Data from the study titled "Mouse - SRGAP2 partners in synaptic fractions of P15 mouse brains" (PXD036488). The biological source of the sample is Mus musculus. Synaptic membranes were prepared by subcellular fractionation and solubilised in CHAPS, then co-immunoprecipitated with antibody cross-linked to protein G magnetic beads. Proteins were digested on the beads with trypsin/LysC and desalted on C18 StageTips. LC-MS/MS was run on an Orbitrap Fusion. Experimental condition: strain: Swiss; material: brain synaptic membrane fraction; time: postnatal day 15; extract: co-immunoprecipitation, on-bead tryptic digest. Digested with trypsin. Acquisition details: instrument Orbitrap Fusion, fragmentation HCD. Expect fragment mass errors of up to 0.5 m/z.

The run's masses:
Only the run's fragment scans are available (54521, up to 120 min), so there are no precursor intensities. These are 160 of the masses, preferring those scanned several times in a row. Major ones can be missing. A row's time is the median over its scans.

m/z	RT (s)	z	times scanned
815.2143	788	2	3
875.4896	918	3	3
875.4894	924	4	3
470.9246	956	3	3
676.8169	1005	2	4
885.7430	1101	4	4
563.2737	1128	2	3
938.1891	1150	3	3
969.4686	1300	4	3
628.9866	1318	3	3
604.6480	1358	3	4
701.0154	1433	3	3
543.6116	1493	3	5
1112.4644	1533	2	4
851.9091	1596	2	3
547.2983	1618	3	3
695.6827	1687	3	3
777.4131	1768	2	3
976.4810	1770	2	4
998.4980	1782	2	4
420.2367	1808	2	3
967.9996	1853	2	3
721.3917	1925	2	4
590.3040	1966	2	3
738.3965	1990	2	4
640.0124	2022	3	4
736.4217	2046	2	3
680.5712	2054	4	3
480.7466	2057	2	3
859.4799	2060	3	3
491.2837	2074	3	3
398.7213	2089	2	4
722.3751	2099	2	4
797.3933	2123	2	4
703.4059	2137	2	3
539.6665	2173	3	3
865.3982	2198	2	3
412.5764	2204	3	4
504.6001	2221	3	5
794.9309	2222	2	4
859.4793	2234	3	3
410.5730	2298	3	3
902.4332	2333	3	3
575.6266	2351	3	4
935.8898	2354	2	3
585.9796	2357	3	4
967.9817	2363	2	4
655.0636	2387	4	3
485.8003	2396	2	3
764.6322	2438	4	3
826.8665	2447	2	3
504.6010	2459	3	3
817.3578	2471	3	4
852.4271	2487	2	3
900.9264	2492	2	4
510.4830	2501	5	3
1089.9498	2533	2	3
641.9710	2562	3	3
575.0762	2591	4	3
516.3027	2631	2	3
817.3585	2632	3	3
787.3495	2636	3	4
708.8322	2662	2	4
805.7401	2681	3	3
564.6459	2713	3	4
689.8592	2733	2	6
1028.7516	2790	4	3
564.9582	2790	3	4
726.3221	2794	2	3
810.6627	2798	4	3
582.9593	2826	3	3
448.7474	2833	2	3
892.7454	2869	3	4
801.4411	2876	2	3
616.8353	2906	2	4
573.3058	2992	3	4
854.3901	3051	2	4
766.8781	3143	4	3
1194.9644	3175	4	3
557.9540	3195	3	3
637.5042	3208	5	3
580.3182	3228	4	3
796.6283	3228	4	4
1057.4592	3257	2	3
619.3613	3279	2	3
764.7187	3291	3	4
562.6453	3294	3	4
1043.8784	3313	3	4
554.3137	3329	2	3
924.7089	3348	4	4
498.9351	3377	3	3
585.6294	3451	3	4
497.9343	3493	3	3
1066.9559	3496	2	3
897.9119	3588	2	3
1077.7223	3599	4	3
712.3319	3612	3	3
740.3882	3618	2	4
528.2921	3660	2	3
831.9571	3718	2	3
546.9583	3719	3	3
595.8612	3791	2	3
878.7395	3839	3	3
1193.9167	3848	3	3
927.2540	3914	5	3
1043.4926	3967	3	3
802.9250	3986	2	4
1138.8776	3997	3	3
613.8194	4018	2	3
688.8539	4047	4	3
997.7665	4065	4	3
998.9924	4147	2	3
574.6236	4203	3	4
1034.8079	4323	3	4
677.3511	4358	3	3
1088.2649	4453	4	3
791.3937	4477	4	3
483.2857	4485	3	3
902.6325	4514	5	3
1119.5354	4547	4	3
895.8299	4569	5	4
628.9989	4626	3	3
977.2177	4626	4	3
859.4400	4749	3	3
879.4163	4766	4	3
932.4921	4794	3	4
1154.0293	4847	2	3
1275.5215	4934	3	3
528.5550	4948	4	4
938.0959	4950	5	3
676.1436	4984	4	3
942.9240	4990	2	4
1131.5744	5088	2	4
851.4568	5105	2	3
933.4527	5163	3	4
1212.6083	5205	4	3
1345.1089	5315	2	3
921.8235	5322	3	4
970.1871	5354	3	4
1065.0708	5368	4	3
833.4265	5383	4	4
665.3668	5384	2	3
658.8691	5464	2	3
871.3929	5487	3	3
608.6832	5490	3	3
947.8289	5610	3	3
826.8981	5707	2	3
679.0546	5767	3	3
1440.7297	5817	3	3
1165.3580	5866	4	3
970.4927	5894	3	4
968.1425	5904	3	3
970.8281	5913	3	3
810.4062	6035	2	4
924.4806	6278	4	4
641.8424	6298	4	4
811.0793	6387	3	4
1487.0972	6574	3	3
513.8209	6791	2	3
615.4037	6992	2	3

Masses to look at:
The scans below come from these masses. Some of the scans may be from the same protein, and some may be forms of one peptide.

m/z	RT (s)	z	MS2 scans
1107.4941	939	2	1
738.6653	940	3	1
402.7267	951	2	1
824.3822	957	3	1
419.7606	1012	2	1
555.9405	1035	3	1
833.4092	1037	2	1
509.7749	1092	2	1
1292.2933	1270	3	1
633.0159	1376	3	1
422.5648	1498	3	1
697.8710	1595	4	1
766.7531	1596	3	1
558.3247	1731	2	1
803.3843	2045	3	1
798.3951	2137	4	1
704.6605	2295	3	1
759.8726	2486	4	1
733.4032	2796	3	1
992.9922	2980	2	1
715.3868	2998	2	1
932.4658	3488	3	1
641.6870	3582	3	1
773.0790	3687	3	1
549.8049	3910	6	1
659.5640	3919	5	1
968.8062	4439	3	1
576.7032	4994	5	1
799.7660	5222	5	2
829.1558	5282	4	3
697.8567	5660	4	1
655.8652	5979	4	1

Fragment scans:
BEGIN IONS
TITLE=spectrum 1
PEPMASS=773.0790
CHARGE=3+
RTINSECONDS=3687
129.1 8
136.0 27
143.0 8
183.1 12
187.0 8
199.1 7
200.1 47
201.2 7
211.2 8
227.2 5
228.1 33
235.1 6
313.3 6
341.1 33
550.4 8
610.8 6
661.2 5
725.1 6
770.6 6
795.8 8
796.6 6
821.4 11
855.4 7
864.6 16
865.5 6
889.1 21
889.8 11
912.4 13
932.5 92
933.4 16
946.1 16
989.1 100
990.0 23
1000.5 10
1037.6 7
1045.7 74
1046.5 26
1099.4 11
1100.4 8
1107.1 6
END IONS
First choice: NLLLSGEQLEASRNIVQNYR
Match confidence: very likely
Ion assignments:
610.8,y10²⁺
795.8,y13²⁺
889.1,y15²⁺
932.5,y16²⁺
989.1,y17²⁺
1045.7,y18²⁺
228.1,b2
341.1,b3
855.4,b8
661.2,y5-H2O
211.2,b2-NH3
200.1,a2
313.3,a3
136.0,imm(Y)

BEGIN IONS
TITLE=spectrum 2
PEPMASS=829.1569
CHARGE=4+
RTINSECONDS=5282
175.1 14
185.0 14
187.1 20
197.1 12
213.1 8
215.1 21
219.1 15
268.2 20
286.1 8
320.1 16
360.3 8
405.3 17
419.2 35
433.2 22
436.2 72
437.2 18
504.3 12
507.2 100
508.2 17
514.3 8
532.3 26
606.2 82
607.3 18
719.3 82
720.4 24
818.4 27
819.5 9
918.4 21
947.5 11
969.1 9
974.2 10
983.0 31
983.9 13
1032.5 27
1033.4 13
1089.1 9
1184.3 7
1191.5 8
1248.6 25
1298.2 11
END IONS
First choice: no reliable match

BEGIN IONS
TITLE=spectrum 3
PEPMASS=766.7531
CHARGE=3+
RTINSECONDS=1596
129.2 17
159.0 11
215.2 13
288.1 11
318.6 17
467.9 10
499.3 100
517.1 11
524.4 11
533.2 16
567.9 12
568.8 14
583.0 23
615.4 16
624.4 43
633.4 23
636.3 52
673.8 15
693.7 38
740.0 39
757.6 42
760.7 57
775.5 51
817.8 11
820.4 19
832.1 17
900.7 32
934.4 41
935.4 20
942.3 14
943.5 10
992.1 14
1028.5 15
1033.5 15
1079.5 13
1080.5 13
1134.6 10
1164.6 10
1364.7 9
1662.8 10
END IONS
First choice: ELSHRLQGSGVTVNALHPGVAR
Match confidence: very likely
Ion assignments:
499.3,y5
636.3,y6
318.6,y6²⁺
820.4,y8
934.4,y9
467.9,y9²⁺
1033.5,y10
1134.6,y11
567.9,y11²⁺
1028.5,y20²⁺
533.2,b10²⁺
1164.6,b11
583.0,b11²⁺
633.4,b12²⁺
1364.7,b13
740.0,b14²⁺
775.5,b15²⁺
1662.8,b16
832.1,b16²⁺
900.7,b17²⁺
524.4,b10-H2O²⁺
624.4,b12-H2O²⁺
673.8,b13-H2O²⁺
215.2,a2
760.7,parent-H2O³⁺
935.4,y9 isotope

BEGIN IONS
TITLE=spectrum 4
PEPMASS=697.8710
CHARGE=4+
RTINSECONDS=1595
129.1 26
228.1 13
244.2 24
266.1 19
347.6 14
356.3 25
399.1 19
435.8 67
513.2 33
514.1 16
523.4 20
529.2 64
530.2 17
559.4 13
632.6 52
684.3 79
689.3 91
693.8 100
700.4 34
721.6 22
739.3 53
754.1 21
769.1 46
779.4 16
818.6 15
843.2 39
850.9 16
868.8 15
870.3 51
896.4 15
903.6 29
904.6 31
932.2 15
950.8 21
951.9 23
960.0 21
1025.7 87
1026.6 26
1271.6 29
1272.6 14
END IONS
First choice: FNHNLLPSETVHKPELSSKTPTSPK
Match confidence: near certain
Ion assignments:
244.2,y2
529.2,y5
523.4,y10²⁺
1271.6,y12
700.4,y13²⁺
769.1,y14²⁺
818.6,y15²⁺
868.8,y16²⁺
1025.7,y19²⁺
684.3,y19³⁺
721.6,y20³⁺
843.2,y23³⁺
399.1,b3
513.2,b4
739.3,b6
129.1,y1-H2O
514.1,b4 isotope
530.2,y5 isotope
1272.6,y12 isotope

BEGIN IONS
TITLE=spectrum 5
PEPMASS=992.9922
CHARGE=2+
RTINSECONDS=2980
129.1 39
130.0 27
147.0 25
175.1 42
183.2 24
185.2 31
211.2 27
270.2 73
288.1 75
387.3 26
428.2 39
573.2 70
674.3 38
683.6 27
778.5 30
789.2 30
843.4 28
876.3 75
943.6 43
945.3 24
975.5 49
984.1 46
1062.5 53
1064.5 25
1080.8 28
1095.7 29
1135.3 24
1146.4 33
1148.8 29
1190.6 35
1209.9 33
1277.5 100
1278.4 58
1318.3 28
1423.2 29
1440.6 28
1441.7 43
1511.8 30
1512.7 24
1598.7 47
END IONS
First choice: SSLVSAYSQSVSDTPESIK
Match confidence: near certain
Ion assignments:
573.2,y5
674.3,y6
789.2,y7
876.3,y8
975.5,y9
1062.5,y10
1190.6,y11
1277.5,y12
1440.6,y13
1511.8,y14
1598.7,y15
175.1,b2
288.1,b3
387.3,b4
129.1,y1-H2O
270.2,b3-H2O
147.0,y1 or a2
984.1,parent-H2O²⁺
1278.4,y12 isotope
1512.7,y14 isotope

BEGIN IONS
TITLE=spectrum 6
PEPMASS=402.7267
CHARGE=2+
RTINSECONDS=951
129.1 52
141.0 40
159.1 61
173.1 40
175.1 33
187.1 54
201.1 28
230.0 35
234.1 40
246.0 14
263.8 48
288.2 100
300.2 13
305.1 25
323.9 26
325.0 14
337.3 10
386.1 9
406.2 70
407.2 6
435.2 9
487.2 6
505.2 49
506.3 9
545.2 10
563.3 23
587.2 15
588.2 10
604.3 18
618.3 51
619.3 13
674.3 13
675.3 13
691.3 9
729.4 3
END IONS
First choice: GELVTASK
Match confidence: very likely
Ion assignments:
234.1,y2
305.1,y3
406.2,y4
505.2,y5
618.3,y6
187.1,b2
300.2,b3
129.1,y1-H2O
487.2,y5-H2O
729.4,y7-H2O
159.1,a2
407.2,y4 isotope
506.3,y5 isotope
619.3,y6 isotope

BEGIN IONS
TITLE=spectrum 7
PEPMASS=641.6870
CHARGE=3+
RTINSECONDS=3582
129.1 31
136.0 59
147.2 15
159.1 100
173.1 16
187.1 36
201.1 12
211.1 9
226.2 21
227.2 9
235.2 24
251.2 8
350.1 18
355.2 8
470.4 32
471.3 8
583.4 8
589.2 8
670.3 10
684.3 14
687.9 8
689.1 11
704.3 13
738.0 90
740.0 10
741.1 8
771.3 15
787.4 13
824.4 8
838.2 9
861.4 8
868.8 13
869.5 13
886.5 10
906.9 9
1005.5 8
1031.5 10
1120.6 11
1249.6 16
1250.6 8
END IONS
First choice: SVYVPKEAYDSTLPLIK
Match confidence: near certain
Ion assignments:
147.2,y1
470.4,y4
583.4,y5
886.5,y8
1120.6,y10
1249.6,y11
738.0,y13²⁺
787.4,y14²⁺
868.8,y15²⁺
187.1,b2
350.1,b3
129.1,y1-H2O
355.2,y3-H2O
159.1,a2
136.0,imm(Y)
471.3,y4 isotope
1250.6,y11 isotope

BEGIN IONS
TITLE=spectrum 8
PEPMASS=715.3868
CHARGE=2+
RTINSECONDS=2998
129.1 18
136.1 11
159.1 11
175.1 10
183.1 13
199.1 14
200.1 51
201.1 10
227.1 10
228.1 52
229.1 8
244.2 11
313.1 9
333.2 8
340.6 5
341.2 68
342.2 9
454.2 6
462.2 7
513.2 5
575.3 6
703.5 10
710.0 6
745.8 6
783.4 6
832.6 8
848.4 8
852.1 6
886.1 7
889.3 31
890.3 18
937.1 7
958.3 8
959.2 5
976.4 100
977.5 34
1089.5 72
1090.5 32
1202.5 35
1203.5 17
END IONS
First choice: NLLLSGEQLEASR
Match confidence: near certain
Ion assignments:
175.1,y1
333.2,y3
462.2,y4
575.3,y5
703.5,y6
889.3,y8
976.4,y9
1089.5,y10
1202.5,y11
228.1,b2
341.2,b3
454.2,b4
200.1,a2
313.1,a3
513.2,a5
890.3,y8 isotope
977.5,y9 isotope
1090.5,y10 isotope
1203.5,y11 isotope

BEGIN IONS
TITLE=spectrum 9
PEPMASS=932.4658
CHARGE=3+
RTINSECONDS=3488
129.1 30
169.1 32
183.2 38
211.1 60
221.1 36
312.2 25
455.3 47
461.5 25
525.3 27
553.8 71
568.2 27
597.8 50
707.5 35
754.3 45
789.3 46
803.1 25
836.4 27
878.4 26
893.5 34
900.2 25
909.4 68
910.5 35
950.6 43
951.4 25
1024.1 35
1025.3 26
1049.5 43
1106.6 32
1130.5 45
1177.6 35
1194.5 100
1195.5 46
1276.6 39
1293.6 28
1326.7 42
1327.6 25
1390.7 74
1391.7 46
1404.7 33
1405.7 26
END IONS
First choice: no peptide assigned

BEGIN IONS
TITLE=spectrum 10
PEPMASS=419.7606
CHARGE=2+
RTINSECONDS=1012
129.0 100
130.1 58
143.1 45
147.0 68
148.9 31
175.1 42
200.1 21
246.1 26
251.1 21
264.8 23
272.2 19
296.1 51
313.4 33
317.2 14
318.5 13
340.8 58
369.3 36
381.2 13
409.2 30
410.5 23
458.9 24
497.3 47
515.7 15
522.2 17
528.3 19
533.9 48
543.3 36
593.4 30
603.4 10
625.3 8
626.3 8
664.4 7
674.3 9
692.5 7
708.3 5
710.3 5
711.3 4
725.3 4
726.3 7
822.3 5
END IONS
First choice: TGHIIAVK
Match confidence: near certain
Ion assignments:
147.0,y1
246.1,y2
317.2,y3
543.3,y5
272.2,y5²⁺
340.8,y6²⁺
369.3,y7²⁺
296.1,b3
409.2,b4
522.2,b5
593.4,b6
692.5,b7
129.0,y1-H2O
674.3,b7-H2O
381.2,a4
664.4,a7
410.5,parent-H2O²⁺

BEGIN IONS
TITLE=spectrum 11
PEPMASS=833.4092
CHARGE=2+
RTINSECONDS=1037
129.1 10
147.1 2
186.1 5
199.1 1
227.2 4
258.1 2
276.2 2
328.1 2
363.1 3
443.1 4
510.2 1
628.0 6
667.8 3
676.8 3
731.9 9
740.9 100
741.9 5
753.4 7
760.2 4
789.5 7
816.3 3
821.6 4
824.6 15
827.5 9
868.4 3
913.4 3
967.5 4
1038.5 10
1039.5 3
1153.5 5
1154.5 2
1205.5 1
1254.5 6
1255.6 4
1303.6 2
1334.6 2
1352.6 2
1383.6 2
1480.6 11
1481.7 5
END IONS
First choice: GKPETDAVDRSFSEK
Match confidence: near certain
Ion assignments:
147.1,y1
276.2,y2
363.1,y3
510.2,y4
753.4,y6
868.4,y7
967.5,y8
1038.5,y9
1153.5,y10
1254.5,y11
628.0,y11²⁺
1383.6,y12
1480.6,y13
740.9,y13²⁺
186.1,b2
913.4,b9
1303.6,b12
129.1,y1-H2O
258.1,y2-H2O
731.9,y13-H2O²⁺
824.6,parent-H2O²⁺
1039.5,y9 isotope
1154.5,y10 isotope
1255.6,y11 isotope
1481.7,y13 isotope

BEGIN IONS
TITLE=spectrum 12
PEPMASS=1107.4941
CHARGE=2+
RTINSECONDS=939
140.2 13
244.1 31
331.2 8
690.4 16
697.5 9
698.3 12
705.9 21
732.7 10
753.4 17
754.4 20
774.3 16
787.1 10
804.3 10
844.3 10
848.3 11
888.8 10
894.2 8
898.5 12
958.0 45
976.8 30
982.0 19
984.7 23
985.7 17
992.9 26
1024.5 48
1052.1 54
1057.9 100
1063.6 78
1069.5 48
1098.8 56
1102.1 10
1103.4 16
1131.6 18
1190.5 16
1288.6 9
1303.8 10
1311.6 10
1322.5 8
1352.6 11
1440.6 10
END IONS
First choice: WLHSGRGDDASEEGQNGSSPK
Match confidence: very likely
Ion assignments:
244.1,y2
331.2,y3
774.3,y8
1190.5,y12
958.0,y19²⁺
1024.5,b9
1311.6,b12
1440.6,b13
1288.6,y13-NH3
1098.8,parent-H2O²⁺

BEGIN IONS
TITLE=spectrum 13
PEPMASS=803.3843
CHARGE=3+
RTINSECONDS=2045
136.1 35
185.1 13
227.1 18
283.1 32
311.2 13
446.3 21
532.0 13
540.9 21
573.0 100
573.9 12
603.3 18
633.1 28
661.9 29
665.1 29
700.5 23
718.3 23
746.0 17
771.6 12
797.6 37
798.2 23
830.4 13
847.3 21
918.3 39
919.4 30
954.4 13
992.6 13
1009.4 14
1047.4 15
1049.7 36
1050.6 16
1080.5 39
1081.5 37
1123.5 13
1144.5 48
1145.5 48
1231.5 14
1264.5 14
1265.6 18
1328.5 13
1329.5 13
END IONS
First choice: YFDGLREKAPSPEAEDEEVAR
Match confidence: near certain
Ion assignments:
603.3,y5
718.3,y6
847.3,y7
918.3,y8
1047.4,y9
1144.5,y10
573.0,y10²⁺
1231.5,y11
1328.5,y12
665.1,y12²⁺
700.5,y13²⁺
661.9,y18³⁺
1049.7,y19²⁺
1123.5,y20²⁺
311.2,b2
1009.4,b8
1080.5,b9
540.9,b9²⁺
1264.5,b11
633.1,b11²⁺
746.0,b13²⁺
830.4,y7-NH3
954.4,y17-H2O²⁺
283.1,a2
797.6,parent-H2O³⁺
136.1,imm(Y)
1329.5,y12 isotope

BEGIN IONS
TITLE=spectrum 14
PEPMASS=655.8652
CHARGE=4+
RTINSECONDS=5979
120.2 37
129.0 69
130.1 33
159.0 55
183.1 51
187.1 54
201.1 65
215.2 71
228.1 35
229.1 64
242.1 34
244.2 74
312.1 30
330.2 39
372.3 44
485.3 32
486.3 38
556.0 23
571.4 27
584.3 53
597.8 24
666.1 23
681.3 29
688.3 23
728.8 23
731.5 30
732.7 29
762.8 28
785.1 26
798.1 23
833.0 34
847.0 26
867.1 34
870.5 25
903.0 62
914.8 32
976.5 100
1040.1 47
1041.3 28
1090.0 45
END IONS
First choice: LDTLVQFPIRDLDFSEFVIKPK
Match confidence: near certain
Ion assignments:
244.2,y2
372.3,y3
485.3,y4
584.3,y5
731.5,y6
976.5,y16²⁺
1040.1,y17²⁺
1090.0,y18²⁺
229.1,b2
330.2,b3
129.0,y1-H2O
312.1,b3-H2O
201.1,a2
120.2,imm(F)

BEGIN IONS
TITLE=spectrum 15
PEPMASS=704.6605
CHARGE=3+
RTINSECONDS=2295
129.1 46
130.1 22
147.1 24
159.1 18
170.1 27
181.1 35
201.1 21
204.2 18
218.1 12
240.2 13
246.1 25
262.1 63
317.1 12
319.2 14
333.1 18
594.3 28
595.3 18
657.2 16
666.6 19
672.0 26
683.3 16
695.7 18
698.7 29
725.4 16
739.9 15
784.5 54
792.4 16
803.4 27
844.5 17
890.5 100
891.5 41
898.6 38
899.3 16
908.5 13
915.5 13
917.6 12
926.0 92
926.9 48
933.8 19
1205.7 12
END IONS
First choice: NM[Oxidation]APDLRQDFNMMEQKK
Match confidence: very likely
Ion assignments:
147.1,y1
908.5,y7
784.5,y12²⁺
890.5,y14²⁺
926.0,y15²⁺
262.1,b2
333.1,b3
725.4,b12²⁺
129.1,y1-H2O
698.7,parent-H2O³⁺

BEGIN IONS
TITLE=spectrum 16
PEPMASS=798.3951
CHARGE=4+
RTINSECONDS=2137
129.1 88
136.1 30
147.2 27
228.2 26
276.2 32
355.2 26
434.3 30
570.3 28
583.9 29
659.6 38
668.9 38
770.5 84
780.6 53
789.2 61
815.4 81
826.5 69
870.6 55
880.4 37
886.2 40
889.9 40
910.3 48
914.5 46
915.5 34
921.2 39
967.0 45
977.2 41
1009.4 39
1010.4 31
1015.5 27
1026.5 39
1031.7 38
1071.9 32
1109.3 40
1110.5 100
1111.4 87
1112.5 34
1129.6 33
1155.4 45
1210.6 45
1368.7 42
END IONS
First choice: FKLEDRTSEETVTDPALENTVSSAHSAQK
Match confidence: near certain
Ion assignments:
147.2,y1
570.3,y5
815.4,y8
914.5,y9
1015.5,y10
1129.6,y11
770.5,y15²⁺
276.2,b2
789.2,b6
668.9,b11²⁺
826.5,b14²⁺
583.9,b15³⁺
910.3,b16²⁺
967.0,b17²⁺
1031.7,b18²⁺
915.5,y9 isotope

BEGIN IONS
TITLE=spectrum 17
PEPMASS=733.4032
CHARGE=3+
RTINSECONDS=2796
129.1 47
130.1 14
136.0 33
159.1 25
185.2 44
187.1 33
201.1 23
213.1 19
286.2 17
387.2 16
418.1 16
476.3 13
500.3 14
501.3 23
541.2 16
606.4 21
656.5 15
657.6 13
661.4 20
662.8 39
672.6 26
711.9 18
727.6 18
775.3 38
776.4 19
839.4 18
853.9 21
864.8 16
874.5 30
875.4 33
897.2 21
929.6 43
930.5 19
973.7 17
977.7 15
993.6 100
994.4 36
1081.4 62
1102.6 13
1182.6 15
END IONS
First choice: VIKEEERVDILVNNAAVMR
Match confidence: near certain
Ion assignments:
476.3,y4
661.4,y6
775.3,y7
874.5,y8
864.8,y15²⁺
929.6,y16²⁺
993.6,y17²⁺
213.1,b2
606.4,b10²⁺
387.2,y3-H2O
185.2,a2
662.8,b11²⁺ or y17³⁺
776.4,y7 isotope

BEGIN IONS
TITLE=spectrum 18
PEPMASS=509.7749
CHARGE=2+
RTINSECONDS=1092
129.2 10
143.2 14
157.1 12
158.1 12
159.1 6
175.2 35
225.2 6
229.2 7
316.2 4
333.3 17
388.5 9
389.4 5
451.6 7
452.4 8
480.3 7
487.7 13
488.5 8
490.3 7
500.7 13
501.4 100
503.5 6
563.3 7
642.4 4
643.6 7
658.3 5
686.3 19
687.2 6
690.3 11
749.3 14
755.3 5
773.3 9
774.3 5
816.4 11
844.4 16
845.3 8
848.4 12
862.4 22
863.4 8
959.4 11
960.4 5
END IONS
First choice: RLWTESAR
Match confidence: near certain
Ion assignments:
175.2,y1
333.3,y3
563.3,y5
749.3,y6
862.4,y7
686.3,b5
773.3,b6
844.4,b7
157.1,y1-H2O
229.2,y2-NH3
316.2,y3-NH3
755.3,b6-H2O
658.3,a5
816.4,a7
500.7,parent-H2O²⁺
687.2,b5 isotope
774.3,b6 isotope
863.4,y7 isotope

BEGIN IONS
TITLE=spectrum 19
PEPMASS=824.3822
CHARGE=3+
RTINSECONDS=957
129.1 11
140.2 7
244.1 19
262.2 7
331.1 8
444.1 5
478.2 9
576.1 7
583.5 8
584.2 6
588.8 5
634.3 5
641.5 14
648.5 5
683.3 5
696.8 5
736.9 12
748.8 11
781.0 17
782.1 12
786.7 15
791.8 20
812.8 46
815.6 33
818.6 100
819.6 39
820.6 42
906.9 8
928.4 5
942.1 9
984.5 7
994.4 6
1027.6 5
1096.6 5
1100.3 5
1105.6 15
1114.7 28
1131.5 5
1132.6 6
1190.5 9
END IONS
Relative to scan 12, the neutral mass is about 257.15 Da heavier. Recurring here: that scan's y2, y3 and y12.
First choice: TRWLHSGRGDDASEEGQNGSSPK
Match confidence: very likely
Ion assignments:
244.1,y2
331.1,y3
1190.5,y12
444.1,b3
994.4,b8
641.5,b11²⁺
942.1,b17²⁺
1027.6,b19²⁺
1114.7,b21²⁺
129.1,y1-H2O
1105.6,b21-H2O²⁺
818.6,parent-H2O³⁺

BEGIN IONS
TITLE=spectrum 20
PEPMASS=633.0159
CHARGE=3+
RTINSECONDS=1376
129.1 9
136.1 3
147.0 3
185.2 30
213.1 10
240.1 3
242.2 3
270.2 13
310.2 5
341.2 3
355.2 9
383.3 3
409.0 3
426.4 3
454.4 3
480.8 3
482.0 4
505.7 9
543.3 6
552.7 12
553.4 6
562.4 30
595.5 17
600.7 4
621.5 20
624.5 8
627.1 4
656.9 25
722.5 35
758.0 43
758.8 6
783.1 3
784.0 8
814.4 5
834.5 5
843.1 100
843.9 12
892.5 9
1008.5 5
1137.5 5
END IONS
First choice: LVGLAMAHGSPGRGHAIPR
Match confidence: near certain
Ion assignments:
480.8,y9²⁺
552.7,y11²⁺
621.5,y12²⁺
656.9,y13²⁺
722.5,y14²⁺
758.0,y15²⁺
505.7,y15³⁺
814.4,y16²⁺
843.1,y17²⁺
562.4,y17³⁺
892.5,y18²⁺
595.5,y18³⁺
213.1,b2
270.2,b3
383.3,b4
454.4,b5
624.5,b13²⁺
185.2,a2
242.2,a3
355.2,a4
627.1,parent-H2O³⁺

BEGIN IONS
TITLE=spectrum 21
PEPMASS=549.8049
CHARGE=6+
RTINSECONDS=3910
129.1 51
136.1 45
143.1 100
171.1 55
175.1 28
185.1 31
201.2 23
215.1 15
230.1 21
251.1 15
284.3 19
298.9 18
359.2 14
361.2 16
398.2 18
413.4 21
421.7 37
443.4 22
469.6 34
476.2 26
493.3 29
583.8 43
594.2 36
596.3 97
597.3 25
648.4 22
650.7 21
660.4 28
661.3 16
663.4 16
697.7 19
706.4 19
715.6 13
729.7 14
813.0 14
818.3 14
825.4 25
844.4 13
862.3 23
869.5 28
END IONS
First choice: IGILHENFQTLKVEDNFEDIITKPPVRK
Match confidence: very likely
Ion assignments:
596.3,y5
298.9,y5²⁺
825.4,y7
413.4,y7²⁺
583.8,y10²⁺
648.4,y11²⁺
171.1,b2
284.3,b3
663.4,b6
869.5,b15²⁺
129.1,y1-H2O
706.4,y6-H2O
143.1,a2
597.3,y5 isotope

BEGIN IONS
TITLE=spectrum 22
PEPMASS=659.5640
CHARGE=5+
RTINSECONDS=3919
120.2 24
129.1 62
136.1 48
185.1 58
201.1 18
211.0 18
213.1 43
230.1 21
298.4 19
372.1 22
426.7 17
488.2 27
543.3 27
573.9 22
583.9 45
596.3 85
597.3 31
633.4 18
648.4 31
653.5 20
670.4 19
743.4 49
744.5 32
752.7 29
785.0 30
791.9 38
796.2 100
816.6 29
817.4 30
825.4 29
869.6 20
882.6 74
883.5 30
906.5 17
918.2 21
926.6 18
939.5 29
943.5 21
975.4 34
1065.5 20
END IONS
Same neutral mass as scan 21, in a different charge state and at about the same time. Recurring here: that scan's b15²⁺, y5, y7, y10²⁺ and y11²⁺.
First choice: IGILHENFQTLKVEDNFEDIITKPPVRK
Match confidence: very likely
Ion assignments:
596.3,y5
825.4,y7
583.9,y10²⁺
648.4,y11²⁺
869.6,b15²⁺
926.6,b16²⁺
129.1,y1-H2O
906.5,b8-H2O
120.2,imm(F)
597.3,y5 isotope

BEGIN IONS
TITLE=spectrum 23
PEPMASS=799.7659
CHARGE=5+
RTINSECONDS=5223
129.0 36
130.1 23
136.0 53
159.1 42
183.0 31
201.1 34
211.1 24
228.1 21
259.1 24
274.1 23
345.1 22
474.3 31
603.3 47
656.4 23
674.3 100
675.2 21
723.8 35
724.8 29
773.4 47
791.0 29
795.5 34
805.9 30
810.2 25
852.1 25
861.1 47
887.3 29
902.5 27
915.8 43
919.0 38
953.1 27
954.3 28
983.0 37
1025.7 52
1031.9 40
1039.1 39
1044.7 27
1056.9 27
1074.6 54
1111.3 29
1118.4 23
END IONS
First choice: WSPADRPSFAETHQAFETMFHDSSISEEVAEELGR selected as M+1
Match confidence: very likely
Ion assignments:
345.1,y3
474.3,y4
603.3,y5
674.3,y6
773.4,y7
902.5,y8
1118.4,y10
795.5,y21³⁺
274.1,b2
810.2,b7
1044.7,b9
805.9,b14²⁺
656.4,y6-H2O
1074.6,b28³⁺ or y19-H2O²⁺
159.1,imm(W)
675.2,y6 isotope

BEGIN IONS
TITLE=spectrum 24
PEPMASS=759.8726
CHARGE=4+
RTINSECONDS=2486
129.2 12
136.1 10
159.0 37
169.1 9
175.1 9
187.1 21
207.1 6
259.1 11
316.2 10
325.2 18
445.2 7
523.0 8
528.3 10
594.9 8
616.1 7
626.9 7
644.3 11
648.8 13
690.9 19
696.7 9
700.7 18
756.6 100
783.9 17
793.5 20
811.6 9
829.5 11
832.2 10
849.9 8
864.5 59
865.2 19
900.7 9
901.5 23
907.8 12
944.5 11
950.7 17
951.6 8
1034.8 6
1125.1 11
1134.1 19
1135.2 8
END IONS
First choice: SVEEPVQPGGTGLSDSRTLSSSSMDLSRR selected as M+1
Match confidence: very likely
Ion assignments:
175.1,y1
864.5,y7
528.3,y14³⁺
849.9,y15²⁺
1134.1,y22²⁺
756.6,y22³⁺
832.2,y24³⁺
907.8,y26³⁺
950.7,y27³⁺
187.1,b2
316.2,b3
445.2,b4
1125.1,y22-H2O²⁺
169.1,b2-H2O
1034.8,b21-NH3²⁺
159.0,a2

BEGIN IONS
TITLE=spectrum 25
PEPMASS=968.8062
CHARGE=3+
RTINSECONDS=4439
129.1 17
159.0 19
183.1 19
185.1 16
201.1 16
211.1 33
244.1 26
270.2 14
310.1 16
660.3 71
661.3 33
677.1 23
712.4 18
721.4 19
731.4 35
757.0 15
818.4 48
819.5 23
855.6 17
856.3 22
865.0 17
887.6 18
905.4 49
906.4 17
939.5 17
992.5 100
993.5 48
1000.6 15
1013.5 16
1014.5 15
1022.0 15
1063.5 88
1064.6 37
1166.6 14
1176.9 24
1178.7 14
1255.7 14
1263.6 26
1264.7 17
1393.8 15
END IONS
First choice: QGENKENLDGGLDAAESLASSSAPAGFIR
Match confidence: very likely
Ion assignments:
660.3,y6
731.4,y7
818.4,y8
905.4,y9
992.5,y10
1063.5,y11
1263.6,y13
939.5,y20²⁺
1255.7,b12
721.4,b14²⁺
757.0,b15²⁺
865.0,b17²⁺
1000.6,b20²⁺
712.4,b14-H2O²⁺
270.2,y2-H2O or b5-H2O²⁺
856.3,b17-NH3²⁺ or b17-H2O²⁺
661.3,y6 isotope
819.5,y8 isotope
906.4,y9 isotope
993.5,y10 isotope
1064.6,y11 isotope
1264.7,y13 isotope

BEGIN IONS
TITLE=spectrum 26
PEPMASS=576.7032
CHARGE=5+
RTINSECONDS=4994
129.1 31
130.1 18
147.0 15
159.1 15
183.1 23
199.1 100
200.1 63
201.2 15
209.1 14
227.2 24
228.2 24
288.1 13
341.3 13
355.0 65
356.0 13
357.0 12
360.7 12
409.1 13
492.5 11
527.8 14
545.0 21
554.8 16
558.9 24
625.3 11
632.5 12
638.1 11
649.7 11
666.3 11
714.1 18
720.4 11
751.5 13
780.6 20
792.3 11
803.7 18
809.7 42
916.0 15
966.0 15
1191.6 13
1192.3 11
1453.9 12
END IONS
First choice: IINLSSLAHVAGHIDFEDLNWQMKK
Match confidence: near certain
Ion assignments:
147.0,y1
720.4,y5
360.7,y5²⁺
1191.6,y9
1453.9,y11
966.0,y16²⁺
751.5,y19³⁺
780.6,y20³⁺
809.7,y21³⁺
227.2,b2
341.3,b3
129.1,y1-H2O
209.1,b2-H2O
199.1,a2
714.1,b14²⁺ or y18³⁺
159.1,imm(W)

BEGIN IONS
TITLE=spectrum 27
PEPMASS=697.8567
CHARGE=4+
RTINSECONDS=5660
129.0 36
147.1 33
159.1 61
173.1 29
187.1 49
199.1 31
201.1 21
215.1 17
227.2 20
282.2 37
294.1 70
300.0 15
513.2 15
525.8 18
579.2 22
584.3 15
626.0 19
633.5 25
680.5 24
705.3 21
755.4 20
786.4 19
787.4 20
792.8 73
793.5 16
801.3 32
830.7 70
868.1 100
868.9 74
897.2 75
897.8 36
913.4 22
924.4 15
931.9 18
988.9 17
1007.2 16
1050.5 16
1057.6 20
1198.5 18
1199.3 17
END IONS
First choice: VSLLFDHLEPEELSEHLTYLEFK
Match confidence: near certain
Ion assignments:
147.1,y1
294.1,y2
913.4,y7
1050.5,y8
525.8,y8²⁺
868.1,y14²⁺
579.2,y14³⁺
988.9,y16²⁺
1057.6,y17²⁺
792.8,y19³⁺
830.7,y20³⁺
897.2,y22³⁺
187.1,b2
300.0,b3
626.0,b16³⁺
129.0,y1-H2O
282.2,b3-H2O
159.1,a2
705.3,b12²⁺ or y17³⁺

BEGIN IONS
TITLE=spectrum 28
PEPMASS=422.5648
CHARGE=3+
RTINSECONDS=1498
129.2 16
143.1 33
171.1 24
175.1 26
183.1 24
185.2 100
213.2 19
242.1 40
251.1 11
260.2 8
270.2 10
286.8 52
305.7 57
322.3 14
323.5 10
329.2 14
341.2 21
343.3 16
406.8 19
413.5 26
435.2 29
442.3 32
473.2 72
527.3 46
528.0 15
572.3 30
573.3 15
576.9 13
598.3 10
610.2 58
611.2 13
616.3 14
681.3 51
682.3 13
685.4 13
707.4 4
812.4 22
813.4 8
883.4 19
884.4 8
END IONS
Relative to scan 20, this peptide measures about 631.35 Da lighter. Shared peaks include scan 20's b2 and b3. Shifted by that mass, divided by the ion's charge: that scan's y12²⁺ to 305.7 (y6²⁺ here), y13²⁺ to 341.2 (y7²⁺ here), y14²⁺ to 406.8 (y8²⁺ here), y15²⁺ to 442.3 (y9²⁺ here), y17²⁺ to 527.3 (y11²⁺ here).
First choice: LVGLAMAHGSPGR
Match confidence: near certain
Ion assignments:
175.1,y1
329.2,y3
473.2,y5
610.2,y6
305.7,y6²⁺
681.3,y7
341.2,y7²⁺
812.4,y8
406.8,y8²⁺
883.4,y9
442.3,y9²⁺
527.3,y11²⁺
576.9,y12²⁺
213.2,b2
270.2,b3
185.2,a2
242.1,a3
611.2,y6 isotope
682.3,y7 isotope
813.4,y8 isotope
884.4,y9 isotope

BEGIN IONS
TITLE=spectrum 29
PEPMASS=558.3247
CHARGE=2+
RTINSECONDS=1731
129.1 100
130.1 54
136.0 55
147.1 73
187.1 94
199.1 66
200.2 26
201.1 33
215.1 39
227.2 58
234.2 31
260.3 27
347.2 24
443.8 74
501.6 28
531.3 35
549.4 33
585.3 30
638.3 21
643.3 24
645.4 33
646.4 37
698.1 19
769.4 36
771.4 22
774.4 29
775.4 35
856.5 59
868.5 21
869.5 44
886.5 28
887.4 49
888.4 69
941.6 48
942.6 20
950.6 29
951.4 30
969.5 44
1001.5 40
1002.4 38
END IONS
First choice: AERLDLASLK
Match confidence: near certain
Ion assignments:
147.1,y1
260.3,y2
347.2,y3
531.3,y5
646.4,y6
201.1,b2
585.3,b5
769.4,b7
856.5,b8
969.5,b9
129.1,y1-H2O
951.4,b9-H2O
549.4,parent-H2O²⁺

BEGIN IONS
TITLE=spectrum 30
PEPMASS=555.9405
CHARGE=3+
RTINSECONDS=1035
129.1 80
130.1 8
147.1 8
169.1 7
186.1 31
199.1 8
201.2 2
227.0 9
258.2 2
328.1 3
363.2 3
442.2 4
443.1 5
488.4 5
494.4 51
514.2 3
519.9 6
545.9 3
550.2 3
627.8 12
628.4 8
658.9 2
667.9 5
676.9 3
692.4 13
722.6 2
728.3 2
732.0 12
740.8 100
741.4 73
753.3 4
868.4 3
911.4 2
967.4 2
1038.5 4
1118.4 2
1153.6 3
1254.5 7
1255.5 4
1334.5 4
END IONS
Same neutral mass as scan 11, in a different charge state and at about the same time. Shared peaks include that scan's y6, y7, y8, y9, y10, y11, y11²⁺ and y13²⁺.
First choice: GKPETDAVDRSFSEK
Match confidence: near certain
Ion assignments:
147.1,y1
363.2,y3
753.3,y6
868.4,y7
967.4,y8
1038.5,y9
519.9,y9²⁺
1153.6,y10
1254.5,y11
627.8,y11²⁺
692.4,y12²⁺
740.8,y13²⁺
494.4,y13³⁺
186.1,b2
129.1,y1-H2O
258.2,y2-H2O
732.0,y13-H2O²⁺
169.1,b2-NH3
550.2,parent-H2O³⁺
1255.5,y11 isotope

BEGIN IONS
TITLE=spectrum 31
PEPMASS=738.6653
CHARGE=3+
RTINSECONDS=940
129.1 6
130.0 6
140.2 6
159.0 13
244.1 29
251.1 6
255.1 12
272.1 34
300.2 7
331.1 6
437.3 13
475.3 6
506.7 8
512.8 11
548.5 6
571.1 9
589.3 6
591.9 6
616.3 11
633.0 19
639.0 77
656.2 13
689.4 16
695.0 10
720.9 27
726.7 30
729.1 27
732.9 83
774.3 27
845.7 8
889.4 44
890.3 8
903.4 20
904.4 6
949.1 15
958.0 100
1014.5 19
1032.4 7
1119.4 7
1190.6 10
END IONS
The same neutral mass as scan 12, in a different charge state and at about the same time. Recurring here: that scan's y2, y3, y8, y12 and y19²⁺.
First choice: WLHSGRGDDASEEGQNGSSPK
Match confidence: near certain
Ion assignments:
244.1,y2
331.1,y3
475.3,y5
589.3,y6
774.3,y8
903.4,y9
1032.4,y10
1119.4,y11
1190.6,y12
845.7,y17²⁺
889.4,y18²⁺
958.0,y19²⁺
639.0,y19³⁺
1014.5,y20²⁺
300.2,b2
437.3,b3
512.8,b9²⁺
548.5,b10²⁺
591.9,b11²⁺
656.2,b12²⁺
720.9,b13²⁺
129.1,y1-H2O
949.1,y19-H2O²⁺
272.1,a2
732.9,parent-H2O³⁺
159.0,imm(W)
904.4,y9 isotope

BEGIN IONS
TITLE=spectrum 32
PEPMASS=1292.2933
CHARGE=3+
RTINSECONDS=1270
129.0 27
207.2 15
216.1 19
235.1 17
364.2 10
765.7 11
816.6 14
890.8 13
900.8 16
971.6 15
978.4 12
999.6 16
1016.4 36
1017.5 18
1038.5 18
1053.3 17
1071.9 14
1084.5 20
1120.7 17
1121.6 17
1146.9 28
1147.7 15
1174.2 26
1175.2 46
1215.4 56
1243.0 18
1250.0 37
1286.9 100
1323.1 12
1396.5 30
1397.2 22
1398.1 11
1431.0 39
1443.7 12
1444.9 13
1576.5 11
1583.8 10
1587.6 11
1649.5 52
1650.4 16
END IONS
First choice: SFESKPSAHLPAGHHSEPAKPVHSQSQPNFSSYSSK
Match confidence: very likely
Ion assignments:
1016.4,y9
1396.5,y26²⁺
235.1,b2
364.2,b3
971.6,b9
1084.5,b10
900.8,b17²⁺
1323.1,b25²⁺
129.0,y1-H2O
216.1,y2-H2O
1443.7,y27-H2O²⁺
207.2,a2
1038.5,y19²⁺ or y29³⁺
1146.9,b22²⁺ or y21²⁺
1215.4,b23²⁺ or y22²⁺
1250.0,b24-H2O²⁺ or b24-NH3²⁺
1583.8,b15 or y14
1017.5,y9 isotope

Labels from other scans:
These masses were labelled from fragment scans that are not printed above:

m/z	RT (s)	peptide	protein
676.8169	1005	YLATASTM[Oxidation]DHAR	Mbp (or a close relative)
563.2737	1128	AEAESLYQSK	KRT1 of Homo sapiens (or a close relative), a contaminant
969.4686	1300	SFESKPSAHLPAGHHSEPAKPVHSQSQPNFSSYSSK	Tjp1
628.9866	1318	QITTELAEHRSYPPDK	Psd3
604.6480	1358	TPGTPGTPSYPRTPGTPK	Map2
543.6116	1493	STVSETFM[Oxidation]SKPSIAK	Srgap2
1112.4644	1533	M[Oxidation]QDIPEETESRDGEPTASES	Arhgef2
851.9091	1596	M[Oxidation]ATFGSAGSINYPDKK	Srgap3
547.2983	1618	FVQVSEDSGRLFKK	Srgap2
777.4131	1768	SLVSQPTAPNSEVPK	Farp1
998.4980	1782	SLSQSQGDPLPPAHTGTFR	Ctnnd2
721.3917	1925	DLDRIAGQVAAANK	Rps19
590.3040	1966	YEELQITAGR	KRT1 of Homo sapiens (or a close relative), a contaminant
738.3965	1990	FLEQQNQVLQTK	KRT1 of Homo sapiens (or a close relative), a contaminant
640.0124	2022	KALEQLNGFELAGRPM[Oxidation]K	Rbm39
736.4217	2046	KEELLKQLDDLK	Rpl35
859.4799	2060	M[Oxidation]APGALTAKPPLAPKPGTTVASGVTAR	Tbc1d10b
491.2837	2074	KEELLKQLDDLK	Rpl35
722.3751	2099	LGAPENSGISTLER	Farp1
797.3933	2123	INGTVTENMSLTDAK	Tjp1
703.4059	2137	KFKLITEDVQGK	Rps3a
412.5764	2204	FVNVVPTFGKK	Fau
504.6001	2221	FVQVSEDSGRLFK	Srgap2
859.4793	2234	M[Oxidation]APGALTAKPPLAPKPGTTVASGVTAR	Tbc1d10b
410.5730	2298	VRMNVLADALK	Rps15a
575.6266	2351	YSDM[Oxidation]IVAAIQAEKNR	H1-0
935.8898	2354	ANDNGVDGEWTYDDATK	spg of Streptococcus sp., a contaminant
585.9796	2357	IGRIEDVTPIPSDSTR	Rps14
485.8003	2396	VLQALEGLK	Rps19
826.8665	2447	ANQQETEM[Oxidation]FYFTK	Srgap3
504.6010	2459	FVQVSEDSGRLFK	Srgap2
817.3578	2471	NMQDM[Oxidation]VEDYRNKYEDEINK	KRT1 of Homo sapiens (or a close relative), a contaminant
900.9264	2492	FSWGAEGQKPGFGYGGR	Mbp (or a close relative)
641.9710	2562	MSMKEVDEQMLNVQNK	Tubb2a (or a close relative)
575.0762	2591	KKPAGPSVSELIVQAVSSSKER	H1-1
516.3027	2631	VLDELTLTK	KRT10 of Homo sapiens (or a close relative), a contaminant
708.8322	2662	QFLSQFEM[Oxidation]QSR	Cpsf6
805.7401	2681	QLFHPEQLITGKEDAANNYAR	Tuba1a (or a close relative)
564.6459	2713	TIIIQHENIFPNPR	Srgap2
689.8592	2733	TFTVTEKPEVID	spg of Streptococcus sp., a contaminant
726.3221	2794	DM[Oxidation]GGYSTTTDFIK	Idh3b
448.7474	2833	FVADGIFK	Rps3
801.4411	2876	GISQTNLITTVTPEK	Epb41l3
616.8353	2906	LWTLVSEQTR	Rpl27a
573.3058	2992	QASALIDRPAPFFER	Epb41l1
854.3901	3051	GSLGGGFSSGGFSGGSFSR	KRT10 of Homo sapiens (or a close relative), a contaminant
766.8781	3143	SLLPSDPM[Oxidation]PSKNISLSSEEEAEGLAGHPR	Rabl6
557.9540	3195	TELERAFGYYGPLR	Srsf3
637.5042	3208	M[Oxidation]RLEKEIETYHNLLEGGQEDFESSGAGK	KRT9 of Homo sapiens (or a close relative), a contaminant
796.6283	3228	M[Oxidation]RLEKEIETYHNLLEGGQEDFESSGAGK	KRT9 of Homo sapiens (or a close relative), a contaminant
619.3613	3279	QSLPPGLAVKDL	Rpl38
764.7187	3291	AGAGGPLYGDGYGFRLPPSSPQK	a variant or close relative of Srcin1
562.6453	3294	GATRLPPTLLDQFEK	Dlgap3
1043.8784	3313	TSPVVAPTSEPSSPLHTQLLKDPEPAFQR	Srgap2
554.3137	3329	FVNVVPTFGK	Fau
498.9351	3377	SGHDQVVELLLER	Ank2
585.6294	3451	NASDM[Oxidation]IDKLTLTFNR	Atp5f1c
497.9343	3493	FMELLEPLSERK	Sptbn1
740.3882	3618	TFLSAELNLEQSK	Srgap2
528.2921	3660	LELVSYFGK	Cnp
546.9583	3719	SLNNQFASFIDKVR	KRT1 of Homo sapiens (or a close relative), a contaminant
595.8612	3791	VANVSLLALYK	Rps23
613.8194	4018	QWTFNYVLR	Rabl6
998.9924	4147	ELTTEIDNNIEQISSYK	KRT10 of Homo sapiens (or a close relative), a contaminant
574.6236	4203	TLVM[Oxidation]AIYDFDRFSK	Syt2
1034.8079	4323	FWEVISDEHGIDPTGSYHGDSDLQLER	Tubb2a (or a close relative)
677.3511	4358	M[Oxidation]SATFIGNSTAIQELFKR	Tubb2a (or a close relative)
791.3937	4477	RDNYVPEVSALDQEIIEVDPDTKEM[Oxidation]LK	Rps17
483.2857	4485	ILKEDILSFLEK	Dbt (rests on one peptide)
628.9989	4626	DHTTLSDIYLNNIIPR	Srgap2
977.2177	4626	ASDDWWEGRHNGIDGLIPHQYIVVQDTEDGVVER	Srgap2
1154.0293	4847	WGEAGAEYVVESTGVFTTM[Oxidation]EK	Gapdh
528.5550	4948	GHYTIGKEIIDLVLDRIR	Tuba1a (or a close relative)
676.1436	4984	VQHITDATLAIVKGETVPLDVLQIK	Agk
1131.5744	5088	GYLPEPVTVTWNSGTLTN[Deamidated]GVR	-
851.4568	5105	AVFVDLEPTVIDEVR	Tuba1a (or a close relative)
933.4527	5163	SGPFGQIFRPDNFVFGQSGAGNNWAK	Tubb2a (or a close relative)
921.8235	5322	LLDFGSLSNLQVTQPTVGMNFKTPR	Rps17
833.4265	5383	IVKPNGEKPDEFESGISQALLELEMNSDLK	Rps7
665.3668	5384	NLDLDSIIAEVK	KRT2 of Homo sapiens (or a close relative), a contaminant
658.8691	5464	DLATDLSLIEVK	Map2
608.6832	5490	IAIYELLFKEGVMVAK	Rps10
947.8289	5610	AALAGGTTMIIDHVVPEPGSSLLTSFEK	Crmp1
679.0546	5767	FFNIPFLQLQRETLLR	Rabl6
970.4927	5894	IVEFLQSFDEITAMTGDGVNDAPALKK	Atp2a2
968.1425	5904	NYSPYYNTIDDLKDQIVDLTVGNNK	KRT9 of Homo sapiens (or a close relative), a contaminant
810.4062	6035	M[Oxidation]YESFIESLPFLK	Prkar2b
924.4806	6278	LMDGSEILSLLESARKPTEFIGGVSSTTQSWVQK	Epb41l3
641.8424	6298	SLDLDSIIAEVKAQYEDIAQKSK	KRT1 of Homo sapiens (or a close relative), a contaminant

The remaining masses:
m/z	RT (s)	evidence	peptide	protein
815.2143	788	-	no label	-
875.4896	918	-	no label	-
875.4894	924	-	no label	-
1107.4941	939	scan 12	WLHSGRGDDASEEGQNGSSPK	Add1
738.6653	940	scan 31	WLHSGRGDDASEEGQNGSSPK	Add1
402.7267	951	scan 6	GELVTASK	Add1
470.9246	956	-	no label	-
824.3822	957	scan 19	TRWLHSGRGDDASEEGQNGSSPK	Add1
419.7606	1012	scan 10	TGHIIAVK	Map2k7
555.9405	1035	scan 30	GKPETDAVDRSFSEK	Tjp1
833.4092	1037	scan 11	GKPETDAVDRSFSEK	Tjp1
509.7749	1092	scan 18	RLWTESAR	Rdh13
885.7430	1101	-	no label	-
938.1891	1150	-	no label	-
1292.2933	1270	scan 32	SFESKPSAHLPAGHHSEPAKPVHSQSQPNFSSYSSK	Tjp1
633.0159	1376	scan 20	LVGLAMAHGSPGRGHAIPR	Rdh13
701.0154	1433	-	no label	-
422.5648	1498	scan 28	LVGLAMAHGSPGR	Rdh13
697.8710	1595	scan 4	FNHNLLPSETVHKPELSSKTPTSPK	Tjp1
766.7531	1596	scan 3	ELSHRLQGSGVTVNALHPGVAR	Rdh13
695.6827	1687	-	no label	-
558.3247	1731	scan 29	AERLDLASLK	Rdh13
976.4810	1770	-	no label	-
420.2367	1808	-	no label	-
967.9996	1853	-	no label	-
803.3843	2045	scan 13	YFDGLREKAPSPEAEDEEVAR	Rdh13
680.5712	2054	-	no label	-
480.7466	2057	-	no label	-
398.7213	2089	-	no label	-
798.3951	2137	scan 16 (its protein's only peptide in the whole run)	FKLEDRTSEETVTDPALENTVSSAHSAQK	Bod1l (rests on one peptide)
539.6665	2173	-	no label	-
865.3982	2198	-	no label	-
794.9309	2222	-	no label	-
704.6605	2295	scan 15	NM[Oxidation]APDLRQDFNMMEQKK	Add1
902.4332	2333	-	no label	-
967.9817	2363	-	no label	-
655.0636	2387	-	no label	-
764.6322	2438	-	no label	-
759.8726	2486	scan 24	SVEEPVQPGGTGLSDSRTLSSSSMDLSRR selected as M+1	Klc2
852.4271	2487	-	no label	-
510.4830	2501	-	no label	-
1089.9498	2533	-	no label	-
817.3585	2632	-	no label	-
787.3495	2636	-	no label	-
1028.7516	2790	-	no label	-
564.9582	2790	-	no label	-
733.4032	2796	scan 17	VIKEEERVDILVNNAAVMR	Rdh13
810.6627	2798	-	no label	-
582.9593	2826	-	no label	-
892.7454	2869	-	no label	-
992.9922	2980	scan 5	SSLVSAYSQSVSDTPESIK	Dzank1
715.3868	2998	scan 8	NLLLSGEQLEASR	Sfxn3
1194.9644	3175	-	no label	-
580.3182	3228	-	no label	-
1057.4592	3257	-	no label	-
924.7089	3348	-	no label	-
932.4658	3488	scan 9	no label	-
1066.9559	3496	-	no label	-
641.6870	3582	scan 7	SVYVPKEAYDSTLPLIK	Cdc42bpa
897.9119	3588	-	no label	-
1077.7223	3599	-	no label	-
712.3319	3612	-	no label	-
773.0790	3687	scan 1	NLLLSGEQLEASRNIVQNYR	Sfxn3
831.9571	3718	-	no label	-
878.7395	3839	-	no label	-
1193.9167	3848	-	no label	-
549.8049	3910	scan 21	IGILHENFQTLKVEDNFEDIITKPPVRK	Dync1li1
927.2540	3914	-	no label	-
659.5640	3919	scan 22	IGILHENFQTLKVEDNFEDIITKPPVRK	Dync1li1
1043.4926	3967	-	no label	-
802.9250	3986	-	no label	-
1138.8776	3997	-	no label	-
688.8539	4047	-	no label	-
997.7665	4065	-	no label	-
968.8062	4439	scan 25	QGENKENLDGGLDAAESLASSSAPAGFIR	Abl2
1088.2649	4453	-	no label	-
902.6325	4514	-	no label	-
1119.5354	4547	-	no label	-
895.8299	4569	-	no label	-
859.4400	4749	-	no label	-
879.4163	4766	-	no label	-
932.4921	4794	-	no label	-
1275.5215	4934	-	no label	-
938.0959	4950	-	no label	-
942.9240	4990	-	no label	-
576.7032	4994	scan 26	IINLSSLAHVAGHIDFEDLNWQMKK	Rdh13
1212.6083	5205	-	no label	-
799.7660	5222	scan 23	WSPADRPSFAETHQAFETMFHDSSISEEVAEELGR selected as M+1	Abl2
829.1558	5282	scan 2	no label	-
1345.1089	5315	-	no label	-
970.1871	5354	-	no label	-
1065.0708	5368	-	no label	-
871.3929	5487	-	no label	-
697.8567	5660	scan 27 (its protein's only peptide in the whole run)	VSLLFDHLEPEELSEHLTYLEFK	Rasgrp1 (rests on one peptide)
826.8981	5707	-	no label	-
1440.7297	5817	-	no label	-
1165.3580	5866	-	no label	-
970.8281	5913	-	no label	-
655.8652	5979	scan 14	LDTLVQFPIRDLDFSEFVIKPK	Usp11
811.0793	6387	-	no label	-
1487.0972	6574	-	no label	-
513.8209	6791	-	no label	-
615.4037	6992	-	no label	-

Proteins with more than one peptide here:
- Scans 1 and 8: 2 peptides of Sideroflexin-3 (Sfxn3, Q91V61). These scans cover residues 35-54 of its 321 residues.
- Scans 3, 13, 17, 18, 20, 26, 28 and 29: 8 peptides of Retinol dehydrogenase 13 (Rdh13, Q8CEE7). These scans cover residues 93-102, 111-129, 169-193, 213-234 and 287-334 of its 334 residues.
- Scans 4, 11, 30 and 32: 3 peptides of Tight junction protein 1 (Tjp1, P39447). These scans cover residues 1365-1415 and 1545-1569 of its 1745 residues.
- Scans 6, 12, 15, 19 and 31: 4 peptides of Alpha-adducin (Add1, Q9QYC0). These scans cover residues 40-56, 445-467 and 536-543 of its 735 residues.
- Scans 23 and 25: 2 peptides of Tyrosine-protein kinase ABL2 (Abl2, Q4JIM5). These scans cover residues 524-558 and 585-613 of its 1182 residues.